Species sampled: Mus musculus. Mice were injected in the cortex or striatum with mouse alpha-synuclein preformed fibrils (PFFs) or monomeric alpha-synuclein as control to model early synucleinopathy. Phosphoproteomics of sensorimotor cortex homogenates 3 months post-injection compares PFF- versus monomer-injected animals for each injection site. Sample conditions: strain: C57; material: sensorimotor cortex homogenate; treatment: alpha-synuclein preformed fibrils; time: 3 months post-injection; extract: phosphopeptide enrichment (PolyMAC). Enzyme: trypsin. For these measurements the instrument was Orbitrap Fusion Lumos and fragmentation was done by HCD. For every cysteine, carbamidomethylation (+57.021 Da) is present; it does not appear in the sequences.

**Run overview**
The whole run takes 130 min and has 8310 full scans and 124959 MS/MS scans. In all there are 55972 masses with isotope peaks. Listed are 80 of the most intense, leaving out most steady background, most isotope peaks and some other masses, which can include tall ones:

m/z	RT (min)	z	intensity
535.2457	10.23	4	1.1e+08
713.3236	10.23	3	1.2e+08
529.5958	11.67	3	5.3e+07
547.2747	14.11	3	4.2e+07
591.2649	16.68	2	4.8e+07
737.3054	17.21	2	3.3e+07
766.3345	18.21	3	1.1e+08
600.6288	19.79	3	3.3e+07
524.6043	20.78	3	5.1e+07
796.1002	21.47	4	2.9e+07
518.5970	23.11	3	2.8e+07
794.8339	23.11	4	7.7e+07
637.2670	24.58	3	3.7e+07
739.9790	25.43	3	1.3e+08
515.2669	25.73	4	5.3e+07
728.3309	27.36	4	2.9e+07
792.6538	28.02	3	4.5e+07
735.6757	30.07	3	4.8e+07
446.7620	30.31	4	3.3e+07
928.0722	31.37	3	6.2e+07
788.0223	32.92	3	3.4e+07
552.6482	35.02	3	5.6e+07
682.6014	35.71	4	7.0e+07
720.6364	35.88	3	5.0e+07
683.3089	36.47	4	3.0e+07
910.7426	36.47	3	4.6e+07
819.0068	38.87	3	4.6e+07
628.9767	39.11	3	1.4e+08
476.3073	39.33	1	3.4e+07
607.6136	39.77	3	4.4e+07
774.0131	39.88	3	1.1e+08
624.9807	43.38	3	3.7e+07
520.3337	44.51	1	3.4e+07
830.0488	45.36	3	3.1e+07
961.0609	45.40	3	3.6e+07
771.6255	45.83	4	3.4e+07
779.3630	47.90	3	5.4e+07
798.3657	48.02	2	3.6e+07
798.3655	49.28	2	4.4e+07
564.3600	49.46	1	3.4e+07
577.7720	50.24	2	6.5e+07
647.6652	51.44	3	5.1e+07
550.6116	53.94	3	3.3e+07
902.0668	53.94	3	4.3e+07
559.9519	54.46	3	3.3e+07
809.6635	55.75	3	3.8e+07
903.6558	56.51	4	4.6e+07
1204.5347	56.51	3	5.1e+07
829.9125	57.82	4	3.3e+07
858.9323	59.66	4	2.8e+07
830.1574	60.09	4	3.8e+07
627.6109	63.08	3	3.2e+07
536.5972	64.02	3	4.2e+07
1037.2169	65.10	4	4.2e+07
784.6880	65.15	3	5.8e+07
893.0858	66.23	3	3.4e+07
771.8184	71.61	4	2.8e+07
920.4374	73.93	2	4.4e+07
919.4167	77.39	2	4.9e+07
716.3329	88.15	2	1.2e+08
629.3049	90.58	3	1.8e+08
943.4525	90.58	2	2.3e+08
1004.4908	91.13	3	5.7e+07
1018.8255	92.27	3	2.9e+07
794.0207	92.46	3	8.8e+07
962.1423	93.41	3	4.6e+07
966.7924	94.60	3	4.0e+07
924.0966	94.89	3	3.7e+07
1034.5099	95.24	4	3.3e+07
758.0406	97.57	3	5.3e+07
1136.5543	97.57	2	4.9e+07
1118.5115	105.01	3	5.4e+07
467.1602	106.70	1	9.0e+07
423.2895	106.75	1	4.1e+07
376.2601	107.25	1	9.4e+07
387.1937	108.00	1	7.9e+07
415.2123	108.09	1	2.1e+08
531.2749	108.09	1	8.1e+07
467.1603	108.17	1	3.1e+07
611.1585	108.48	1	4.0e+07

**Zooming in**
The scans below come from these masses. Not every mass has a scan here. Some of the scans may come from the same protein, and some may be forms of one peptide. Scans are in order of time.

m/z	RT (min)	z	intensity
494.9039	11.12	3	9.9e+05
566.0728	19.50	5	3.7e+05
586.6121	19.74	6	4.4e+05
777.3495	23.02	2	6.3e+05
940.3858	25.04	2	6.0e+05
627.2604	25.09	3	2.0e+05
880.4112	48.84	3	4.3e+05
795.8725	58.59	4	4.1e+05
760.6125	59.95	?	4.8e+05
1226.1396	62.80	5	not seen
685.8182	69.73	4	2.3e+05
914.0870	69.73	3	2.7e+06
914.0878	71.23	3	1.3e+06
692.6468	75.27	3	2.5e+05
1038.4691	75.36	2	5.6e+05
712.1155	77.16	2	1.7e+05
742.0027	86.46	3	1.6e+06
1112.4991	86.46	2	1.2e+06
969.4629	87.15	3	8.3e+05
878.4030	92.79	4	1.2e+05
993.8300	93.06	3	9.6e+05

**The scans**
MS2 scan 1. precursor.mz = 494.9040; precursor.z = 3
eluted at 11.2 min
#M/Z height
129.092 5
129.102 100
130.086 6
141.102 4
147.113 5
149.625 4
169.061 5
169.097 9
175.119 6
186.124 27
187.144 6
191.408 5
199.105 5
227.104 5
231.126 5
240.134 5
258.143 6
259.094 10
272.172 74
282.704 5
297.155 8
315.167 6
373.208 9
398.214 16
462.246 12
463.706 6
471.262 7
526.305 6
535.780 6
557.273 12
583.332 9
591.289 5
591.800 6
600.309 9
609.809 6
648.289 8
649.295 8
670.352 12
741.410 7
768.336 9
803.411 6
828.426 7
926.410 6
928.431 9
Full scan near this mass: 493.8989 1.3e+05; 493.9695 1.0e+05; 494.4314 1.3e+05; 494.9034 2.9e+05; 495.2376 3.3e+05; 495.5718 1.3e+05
Candidate: GKEELSASGKGS[Phospho]PR (very high, 99%)
Annotated peaks:
ion	m/z
b2-NH3	169.097
y1	175.119
b2	186.124
int. KE-H2O	240.134
int. KE	258.143
int. EE	259.094
y2	272.172
b3-H2O	297.155
b3	315.167
y4-H3PO4	398.214
prec-H3PO4³⁺	462.246
y9²⁺	463.706
y10-H3PO4²⁺	471.262
y5-H3PO4	526.305
y11-H3PO4²⁺	535.780
b12-H3PO4²⁺	557.273
y6-H3PO4	583.332
y12-H3PO4²⁺	600.309
y12²⁺	649.295
y8-H3PO4	741.410
y7	768.336
y9-H3PO4	828.426
y9	926.410

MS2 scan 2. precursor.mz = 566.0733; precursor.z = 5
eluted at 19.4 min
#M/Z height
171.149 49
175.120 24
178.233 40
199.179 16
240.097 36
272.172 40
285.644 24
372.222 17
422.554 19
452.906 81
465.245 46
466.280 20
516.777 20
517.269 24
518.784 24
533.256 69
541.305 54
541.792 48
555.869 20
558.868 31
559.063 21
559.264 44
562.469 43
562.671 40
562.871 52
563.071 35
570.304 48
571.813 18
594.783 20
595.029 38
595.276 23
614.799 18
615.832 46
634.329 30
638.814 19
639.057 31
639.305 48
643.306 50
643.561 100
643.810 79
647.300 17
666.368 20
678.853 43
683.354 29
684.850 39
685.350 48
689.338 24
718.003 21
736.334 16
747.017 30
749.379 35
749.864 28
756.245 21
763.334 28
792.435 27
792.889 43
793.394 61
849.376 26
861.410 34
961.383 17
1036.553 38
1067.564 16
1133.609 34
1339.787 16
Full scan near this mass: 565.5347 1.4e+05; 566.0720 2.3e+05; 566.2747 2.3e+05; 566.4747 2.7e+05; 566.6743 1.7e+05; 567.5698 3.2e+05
Candidate: QQPPHSSSQQHSETQGPEFSRPPPR (very high, 99%)
Annotated peaks:
ion	m/z
y1	175.120
b2-NH3	240.097
y2	272.172
b5-H2O²⁺	285.644
y4	466.280
y9²⁺	541.792
prec-H2O⁵⁺	562.469
prec-NH3⁵⁺	562.671
prec-NH3⁵⁺ isotope	562.871
prec-NH3⁵⁺ 2nd isotope	563.071
y10²⁺	570.304
y11²⁺	634.329
y12²⁺	684.850
y12²⁺ isotope	685.350
y19³⁺	718.003
y20³⁺	747.017
y13²⁺	749.379
y14²⁺	792.889
y14²⁺ isotope	793.394
b8	849.376
y15²⁺	861.410

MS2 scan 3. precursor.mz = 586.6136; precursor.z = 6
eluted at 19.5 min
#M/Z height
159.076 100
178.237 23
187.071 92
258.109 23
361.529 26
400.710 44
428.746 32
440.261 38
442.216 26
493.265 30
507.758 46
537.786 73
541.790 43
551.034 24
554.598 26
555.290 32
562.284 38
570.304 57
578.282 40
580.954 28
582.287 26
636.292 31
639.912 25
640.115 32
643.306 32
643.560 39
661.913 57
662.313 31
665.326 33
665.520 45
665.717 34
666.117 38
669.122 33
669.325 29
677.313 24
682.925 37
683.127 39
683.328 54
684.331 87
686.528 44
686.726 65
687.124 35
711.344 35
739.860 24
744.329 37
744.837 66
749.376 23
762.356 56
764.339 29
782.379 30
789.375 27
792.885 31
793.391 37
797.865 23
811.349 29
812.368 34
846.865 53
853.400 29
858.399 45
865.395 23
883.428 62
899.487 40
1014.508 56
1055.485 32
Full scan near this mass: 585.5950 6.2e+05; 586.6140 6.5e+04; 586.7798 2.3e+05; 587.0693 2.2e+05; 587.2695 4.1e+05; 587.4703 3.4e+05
Compared with scan 2, the neutral mass is about 688.31 Da heavier. Shared peaks include that scan's y9²⁺, y10²⁺, y13²⁺ and y14²⁺.
Candidate: SSEEQKQQPPHSSSQQHSETQGPEFSRPPPR (low, 60%); or none of these (low, 40%)
Annotated peaks:
ion	m/z
y9³⁺	361.529
y7²⁺	428.746
y8²⁺	493.265
y9²⁺	541.790
y10²⁺	570.304
y13²⁺	749.376
y14²⁺	792.885
y14²⁺ isotope	793.391

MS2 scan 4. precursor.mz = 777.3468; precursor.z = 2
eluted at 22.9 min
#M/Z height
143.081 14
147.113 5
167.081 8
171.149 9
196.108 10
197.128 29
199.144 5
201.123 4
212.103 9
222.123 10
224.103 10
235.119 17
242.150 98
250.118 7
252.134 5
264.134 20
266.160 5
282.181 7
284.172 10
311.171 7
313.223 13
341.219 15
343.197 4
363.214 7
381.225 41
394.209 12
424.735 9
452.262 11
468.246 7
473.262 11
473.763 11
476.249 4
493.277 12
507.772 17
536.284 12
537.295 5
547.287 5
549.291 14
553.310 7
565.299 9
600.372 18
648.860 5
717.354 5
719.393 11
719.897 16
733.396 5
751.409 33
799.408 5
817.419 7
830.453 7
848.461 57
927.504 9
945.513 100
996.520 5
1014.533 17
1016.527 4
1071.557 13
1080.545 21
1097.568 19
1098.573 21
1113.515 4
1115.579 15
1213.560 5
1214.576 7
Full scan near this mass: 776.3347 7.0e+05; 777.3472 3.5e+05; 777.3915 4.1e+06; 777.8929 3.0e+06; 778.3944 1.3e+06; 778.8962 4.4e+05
Candidate: GATADDSGGGS[Phospho]PVLAAK (very low, 35%); or GATADDS[Phospho]GGGSPVLAAK (very low, 20%); or none of these (low, 45%)
Too few site-determining ions to place the modification firmly.
Annotated peaks, assuming the first:
ion	m/z
y1	147.113
y2-NH3	201.123
b3-H2O	212.103

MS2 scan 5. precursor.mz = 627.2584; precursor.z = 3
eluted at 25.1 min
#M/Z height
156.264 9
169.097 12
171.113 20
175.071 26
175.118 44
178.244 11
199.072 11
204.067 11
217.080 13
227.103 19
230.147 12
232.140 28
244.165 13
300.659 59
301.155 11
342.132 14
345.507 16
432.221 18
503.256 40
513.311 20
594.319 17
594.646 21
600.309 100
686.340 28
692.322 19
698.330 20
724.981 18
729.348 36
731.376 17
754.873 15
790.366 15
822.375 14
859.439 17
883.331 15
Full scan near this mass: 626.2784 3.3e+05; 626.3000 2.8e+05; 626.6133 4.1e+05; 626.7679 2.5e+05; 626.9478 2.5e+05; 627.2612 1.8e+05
Candidate: VAEPEES[Phospho]EAEEPAAEGR (high, 90%)
Annotated peaks:
ion	m/z
int. PA	169.097
b2	171.113
y1	175.118
int. EP	227.103
y2	232.140
y6²⁺	300.659
y4	432.221
y5	503.256
y6	600.309
y7	729.348

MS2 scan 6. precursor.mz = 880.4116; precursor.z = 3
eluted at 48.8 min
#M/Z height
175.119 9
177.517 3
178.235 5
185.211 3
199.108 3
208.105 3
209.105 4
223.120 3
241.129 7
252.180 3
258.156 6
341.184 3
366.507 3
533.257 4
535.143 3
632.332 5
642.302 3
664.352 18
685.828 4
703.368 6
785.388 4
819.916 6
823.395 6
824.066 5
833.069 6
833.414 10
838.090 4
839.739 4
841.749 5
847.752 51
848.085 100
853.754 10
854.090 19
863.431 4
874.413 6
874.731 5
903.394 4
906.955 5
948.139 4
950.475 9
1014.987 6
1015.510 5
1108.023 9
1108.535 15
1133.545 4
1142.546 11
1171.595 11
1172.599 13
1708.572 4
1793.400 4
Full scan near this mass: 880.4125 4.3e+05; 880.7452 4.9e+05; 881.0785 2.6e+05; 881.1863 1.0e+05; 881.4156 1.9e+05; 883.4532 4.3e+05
Candidate: TRS[Phospho]WESSSPVDRPELEAASPTTR (very high, 98%)
Annotated peaks:
ion	m/z
y1	175.119
int. PT	199.108
b2-NH3	241.129
b2	258.156
y6	632.332
b5-H3PO4	642.302
y12²⁺	664.352
b12-H3PO4²⁺	685.828
y7	703.368
y15²⁺	819.916
prec-H3PO4³⁺	847.752
prec-H3PO4³⁺ isotope	848.085
y16²⁺	863.431
prec-H2O³⁺	874.413
prec-NH3³⁺	874.731
b8-H3PO4	903.394
y17²⁺	906.955
y18²⁺	950.475
y19²⁺	1014.987
y20²⁺	1108.023
b21-H3PO4²⁺	1133.545
y21-H3PO4²⁺	1142.546
y11	1171.595
y11 isotope	1172.599

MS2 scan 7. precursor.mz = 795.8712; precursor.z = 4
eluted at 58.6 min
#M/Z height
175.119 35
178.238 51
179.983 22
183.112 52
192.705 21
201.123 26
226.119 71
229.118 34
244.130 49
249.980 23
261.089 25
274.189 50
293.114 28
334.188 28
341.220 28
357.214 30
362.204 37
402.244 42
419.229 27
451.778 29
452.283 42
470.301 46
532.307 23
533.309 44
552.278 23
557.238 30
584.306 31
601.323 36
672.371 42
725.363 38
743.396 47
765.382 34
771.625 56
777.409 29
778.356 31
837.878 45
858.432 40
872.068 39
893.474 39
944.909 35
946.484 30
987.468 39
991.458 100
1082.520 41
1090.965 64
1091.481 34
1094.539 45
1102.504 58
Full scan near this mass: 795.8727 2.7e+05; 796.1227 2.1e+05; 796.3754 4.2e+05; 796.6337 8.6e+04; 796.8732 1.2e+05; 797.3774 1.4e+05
Candidate: LDKLPVHVYEVDEEADKDEDAAS[Phospho]LGSQK (very high, 98%)
Annotated peaks:
ion	m/z
a2	201.123
b2	229.118
int. DK	244.130
int. YE	293.114
int. PVH	334.188
b3	357.214
y3	362.204
b7²⁺	402.244
y4	419.229
b8²⁺	451.778
b4-H2O	452.283
b4	470.301
y5	532.307
b9²⁺	533.309
y7-H3PO4	672.371
int. PVHVYE	725.363
y8-H3PO4	743.396
y16-H3PO4²⁺	837.878
y9-H3PO4	858.432
y10-H3PO4	987.468
y20-H3PO4²⁺	1090.965
y11-H3PO4	1102.504

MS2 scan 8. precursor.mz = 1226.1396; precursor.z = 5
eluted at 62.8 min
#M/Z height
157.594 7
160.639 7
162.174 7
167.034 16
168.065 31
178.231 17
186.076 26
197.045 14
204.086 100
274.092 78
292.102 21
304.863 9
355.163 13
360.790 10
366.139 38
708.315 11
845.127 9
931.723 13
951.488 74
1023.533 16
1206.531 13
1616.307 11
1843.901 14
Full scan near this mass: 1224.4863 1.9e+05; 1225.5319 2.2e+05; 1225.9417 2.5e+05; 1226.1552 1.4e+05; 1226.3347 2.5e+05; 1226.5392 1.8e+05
Candidate: unidentified

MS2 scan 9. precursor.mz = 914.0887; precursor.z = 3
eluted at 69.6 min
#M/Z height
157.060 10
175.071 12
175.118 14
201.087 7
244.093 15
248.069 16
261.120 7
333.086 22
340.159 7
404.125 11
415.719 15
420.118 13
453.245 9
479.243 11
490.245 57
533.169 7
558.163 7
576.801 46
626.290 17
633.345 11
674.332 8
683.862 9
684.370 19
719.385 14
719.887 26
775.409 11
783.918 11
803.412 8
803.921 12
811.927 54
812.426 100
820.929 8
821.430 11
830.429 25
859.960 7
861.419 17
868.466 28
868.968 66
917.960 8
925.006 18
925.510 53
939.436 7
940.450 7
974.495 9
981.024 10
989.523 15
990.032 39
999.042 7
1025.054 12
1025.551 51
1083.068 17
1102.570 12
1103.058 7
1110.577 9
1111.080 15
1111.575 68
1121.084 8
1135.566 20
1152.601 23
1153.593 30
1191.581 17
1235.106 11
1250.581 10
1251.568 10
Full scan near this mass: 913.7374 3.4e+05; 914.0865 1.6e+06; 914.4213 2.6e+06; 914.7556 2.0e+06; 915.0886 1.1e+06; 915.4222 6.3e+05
Candidate: SSSCGDAELLGQATLPVGS[Phospho]PSRPMSR (very high, 98%)
Annotated peaks:
ion	m/z
b2-H2O	157.060
b2	175.071
y1	175.118
int. AE	201.087
b3-H2O	244.093
int. SC	248.069
int. CGD	333.086
b4-H2O	404.125
y7²⁺	415.719
int. SCGD	420.118
y4	490.245
y11-H3PO4²⁺	576.801
y12-H3PO4²⁺	633.345
y13-H3PO4²⁺	683.862
y14-H3PO4²⁺	719.385
y16-H3PO4²⁺	811.927
y7-H2O	812.426
y7	830.429
y17-H3PO4²⁺	868.466
y18-H3PO4²⁺	925.006
y19-H3PO4²⁺	989.523
y20-H3PO4²⁺	1025.054
y22-H3PO4²⁺	1111.080
y11-H3PO4	1152.601
y11	1250.581

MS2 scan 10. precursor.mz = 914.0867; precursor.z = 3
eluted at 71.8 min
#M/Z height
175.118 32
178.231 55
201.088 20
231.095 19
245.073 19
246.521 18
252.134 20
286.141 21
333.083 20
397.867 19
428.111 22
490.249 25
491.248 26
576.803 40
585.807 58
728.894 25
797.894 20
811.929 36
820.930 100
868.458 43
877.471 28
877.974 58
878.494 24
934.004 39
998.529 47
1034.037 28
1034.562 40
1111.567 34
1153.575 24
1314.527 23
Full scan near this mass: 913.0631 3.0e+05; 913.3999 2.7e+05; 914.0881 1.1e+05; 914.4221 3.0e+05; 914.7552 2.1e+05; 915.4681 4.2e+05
Candidate: SSS[Phospho]CGDAELLGQATLPVGSPSRPMSR (very low, 35%); or SS[Phospho]SCGDAELLGQATLPVGSPSRPMSR (very low, 30%); or S[Phospho]SSCGDAELLGQATLPVGSPSRPMSR (very low, 25%)
Too few site-determining ions to place the modification firmly.
Annotated peaks, assuming the first:
ion	m/z
y1	175.118
int. CGD	333.083
y4	490.249
y11-H2O²⁺	576.803
y11²⁺	585.807
y16-H2O²⁺	811.929
y16²⁺	820.930
y17-H2O²⁺	868.458
y17²⁺	877.471
y17²⁺ isotope	877.974
y18²⁺	934.004
y19²⁺	998.529
y20²⁺	1034.037
y22-NH3²⁺	1111.567
y11-NH3	1153.575

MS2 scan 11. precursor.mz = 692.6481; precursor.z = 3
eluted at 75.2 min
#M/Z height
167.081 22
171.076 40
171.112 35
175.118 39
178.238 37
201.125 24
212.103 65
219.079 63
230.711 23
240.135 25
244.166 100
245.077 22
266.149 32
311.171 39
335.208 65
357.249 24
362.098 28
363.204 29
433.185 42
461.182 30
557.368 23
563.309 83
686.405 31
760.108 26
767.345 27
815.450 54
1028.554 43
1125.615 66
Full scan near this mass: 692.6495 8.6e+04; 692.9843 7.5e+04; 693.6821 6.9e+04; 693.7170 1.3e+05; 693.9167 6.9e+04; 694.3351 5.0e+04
Candidate: DMDEPS[Phospho]PVPNVEEVTLPK (high, 90%)
Annotated peaks:
ion	m/z
int. VT	201.125
int. PN	212.103
a2	219.079
y2	244.166
int. DE	245.077
int. VPN	311.171
y3	357.249
b3	362.098
int. PS[Phospho]PV	461.182
y5	557.368
y10²⁺	563.309
y6	686.405
y7	815.450
y9	1028.554
y10	1125.615

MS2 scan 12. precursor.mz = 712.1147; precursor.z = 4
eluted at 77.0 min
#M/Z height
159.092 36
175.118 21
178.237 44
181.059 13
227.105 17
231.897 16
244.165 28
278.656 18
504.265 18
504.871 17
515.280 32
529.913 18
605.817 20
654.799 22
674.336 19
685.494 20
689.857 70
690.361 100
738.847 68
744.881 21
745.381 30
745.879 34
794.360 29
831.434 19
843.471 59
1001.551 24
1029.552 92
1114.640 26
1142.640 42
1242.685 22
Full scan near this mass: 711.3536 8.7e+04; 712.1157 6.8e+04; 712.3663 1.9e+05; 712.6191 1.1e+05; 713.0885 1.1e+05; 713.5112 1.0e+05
Candidate: LIRPEYAWIVQPASGAVSDRPGAS[Phospho]PK (low, 45%); or LIRPEYAWIVQPASGAVS[Phospho]DRPGASPK (very low, 10%); or none of these (low, 45%)
Too few site-determining ions to place the modification firmly.
Annotated peaks, assuming the first:
ion	m/z
imm(W)	159.092
y2	244.165
b8²⁺	515.280
y13-H3PO4²⁺	605.817
y13²⁺	654.799
y15-H3PO4²⁺	689.857
y15-H3PO4²⁺ isotope	690.361
y15²⁺	738.847
y16-NH3²⁺	794.360
b7	843.471
a8	1001.551
b8	1029.552
a9	1114.640
b9	1142.640

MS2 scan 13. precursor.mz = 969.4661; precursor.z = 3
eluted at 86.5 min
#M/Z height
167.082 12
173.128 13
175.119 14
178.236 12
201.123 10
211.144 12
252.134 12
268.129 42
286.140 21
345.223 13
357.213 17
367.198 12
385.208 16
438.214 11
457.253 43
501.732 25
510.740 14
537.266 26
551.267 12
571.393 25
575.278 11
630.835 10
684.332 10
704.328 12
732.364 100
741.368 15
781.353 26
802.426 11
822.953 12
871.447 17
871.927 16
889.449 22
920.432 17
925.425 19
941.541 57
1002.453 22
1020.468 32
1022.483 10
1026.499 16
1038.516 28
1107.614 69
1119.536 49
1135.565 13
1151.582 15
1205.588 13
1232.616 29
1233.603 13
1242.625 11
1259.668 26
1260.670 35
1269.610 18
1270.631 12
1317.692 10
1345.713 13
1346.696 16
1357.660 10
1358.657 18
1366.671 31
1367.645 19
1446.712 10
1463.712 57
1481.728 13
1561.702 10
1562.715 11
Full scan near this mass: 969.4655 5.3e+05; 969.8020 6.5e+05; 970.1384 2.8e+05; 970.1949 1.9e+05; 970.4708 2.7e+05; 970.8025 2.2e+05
Candidate: no reliable match

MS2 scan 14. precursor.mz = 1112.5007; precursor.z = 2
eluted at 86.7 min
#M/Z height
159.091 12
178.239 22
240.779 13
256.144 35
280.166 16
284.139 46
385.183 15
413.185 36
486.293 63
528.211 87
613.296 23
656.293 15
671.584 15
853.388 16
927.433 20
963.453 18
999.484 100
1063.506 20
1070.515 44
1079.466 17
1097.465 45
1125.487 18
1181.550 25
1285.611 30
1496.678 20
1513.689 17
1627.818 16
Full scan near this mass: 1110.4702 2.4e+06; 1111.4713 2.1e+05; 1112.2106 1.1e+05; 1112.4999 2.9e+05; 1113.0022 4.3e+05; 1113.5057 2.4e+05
Candidate: LSPWEDLSQAPTMDS[Phospho]PLEK (high, 85%); or none of these (very low, 15%)
Annotated peaks:
ion	m/z
imm(W)	159.091
int. PW-CO	256.144
b3-H2O	280.166
int. PW	284.139
int. PWE	413.185
y4	486.293
int. PWED	528.211
b5	613.296
y17-H3PO4²⁺	963.453
y9-H3PO4	999.484
prec-H3PO4²⁺	1063.506
y10-H3PO4	1070.515
y9-H2O	1079.466
y9	1097.465
y12-H3PO4	1285.611
y13	1496.678

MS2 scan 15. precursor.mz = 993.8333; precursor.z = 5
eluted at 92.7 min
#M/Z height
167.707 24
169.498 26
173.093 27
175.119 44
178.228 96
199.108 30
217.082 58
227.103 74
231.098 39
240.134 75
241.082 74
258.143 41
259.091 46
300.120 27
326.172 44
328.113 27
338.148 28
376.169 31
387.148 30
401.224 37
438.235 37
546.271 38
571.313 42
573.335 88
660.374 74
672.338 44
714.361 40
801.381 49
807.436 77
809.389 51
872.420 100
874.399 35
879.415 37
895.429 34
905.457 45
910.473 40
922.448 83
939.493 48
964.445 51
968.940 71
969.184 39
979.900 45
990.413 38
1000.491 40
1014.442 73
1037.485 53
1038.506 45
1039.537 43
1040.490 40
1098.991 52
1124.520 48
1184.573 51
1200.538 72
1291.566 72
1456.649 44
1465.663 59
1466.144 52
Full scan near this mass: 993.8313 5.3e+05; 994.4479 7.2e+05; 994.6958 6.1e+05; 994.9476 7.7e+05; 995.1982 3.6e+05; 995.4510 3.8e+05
Candidate: unknown

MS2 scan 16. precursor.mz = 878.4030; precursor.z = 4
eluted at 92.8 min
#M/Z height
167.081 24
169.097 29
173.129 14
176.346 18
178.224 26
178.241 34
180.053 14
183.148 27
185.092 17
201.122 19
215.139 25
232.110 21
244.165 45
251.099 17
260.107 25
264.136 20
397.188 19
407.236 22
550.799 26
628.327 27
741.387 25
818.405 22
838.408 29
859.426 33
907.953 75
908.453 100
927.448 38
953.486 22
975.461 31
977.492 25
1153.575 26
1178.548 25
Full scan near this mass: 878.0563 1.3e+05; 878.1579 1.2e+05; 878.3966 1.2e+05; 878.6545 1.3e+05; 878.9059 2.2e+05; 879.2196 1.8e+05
Candidate: QM[Oxidation]LAPTS[Phospho]PALM[Oxidation]NGGQSPPAFQDALHTAMQYPK (very low, 30%); or QM[Oxidation]LAPTSPALM[Oxidation]NGGQS[Phospho]PPAFQDALHTAMQYPK (very low, 20%); or QM[Oxidation]LAPT[Phospho]SPALM[Oxidation]NGGQSPPAFQDALHTAMQYPK (very low, 5%); or none of these (low, 45%)
Too few site-determining ions to place the modification firmly.
Annotated peaks, assuming the first:
ion	m/z
y2	244.165
y3	407.236
y7	838.408
y15²⁺	859.426
y16²⁺	907.953
y16²⁺ isotope	908.453
y8	975.461

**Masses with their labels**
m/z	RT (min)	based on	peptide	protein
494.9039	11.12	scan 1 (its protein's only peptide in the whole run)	GKEELSASGKGS[Phospho]PR	Aifm3 (rests on one peptide)
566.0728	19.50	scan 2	QQPPHSSSQQHSETQGPEFSRPPPR	Coq9
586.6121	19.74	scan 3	SSEEQKQQPPHSSSQQHSETQGPEFSRPPPR (uncertain)	Coq9, if the peptide is right
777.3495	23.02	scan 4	GATADDSGGGS[Phospho]PVLAAK (only a guess)	Fmn2, if the peptide is right
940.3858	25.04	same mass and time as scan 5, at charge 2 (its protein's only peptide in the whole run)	VAEPEES[Phospho]EAEEPAAEGR	Mxra7 (rests on one peptide)
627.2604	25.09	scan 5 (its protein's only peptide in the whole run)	VAEPEES[Phospho]EAEEPAAEGR	Mxra7 (rests on one peptide)
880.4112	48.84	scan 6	TRS[Phospho]WESSSPVDRPELEAASPTTR	Zc3hc1
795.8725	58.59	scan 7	LDKLPVHVYEVDEEADKDEDAAS[Phospho]LGSQK	Dock9
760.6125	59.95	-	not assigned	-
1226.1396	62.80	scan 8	not assigned	-
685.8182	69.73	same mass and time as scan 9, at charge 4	SSSCGDAELLGQATLPVGS[Phospho]PSRPMSR	C2cd2l
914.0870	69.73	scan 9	SSSCGDAELLGQATLPVGS[Phospho]PSRPMSR	C2cd2l
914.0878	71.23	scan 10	SSS[Phospho]CGDAELLGQATLPVGSPSRPMSR (site uncertain)	C2cd2l
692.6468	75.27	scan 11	DMDEPS[Phospho]PVPNVEEVTLPK	Smarcc2
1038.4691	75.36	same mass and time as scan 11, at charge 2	DMDEPS[Phospho]PVPNVEEVTLPK	Smarcc2
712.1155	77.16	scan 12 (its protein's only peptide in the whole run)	LIRPEYAWIVQPASGAVSDRPGAS[Phospho]PK (only a guess)	Nup160, if the peptide is right (rests on one peptide)
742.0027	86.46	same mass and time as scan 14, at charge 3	LSPWEDLSQAPTMDS[Phospho]PLEK	Plppr2
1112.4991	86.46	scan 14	LSPWEDLSQAPTMDS[Phospho]PLEK	Plppr2
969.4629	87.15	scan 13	not assigned	-
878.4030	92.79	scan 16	QM[Oxidation]LAPTS[Phospho]PALM[Oxidation]NGGQSPPAFQDALHTAMQYPK (only a guess)	Dock9, if the peptide is right
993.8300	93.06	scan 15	not assigned	-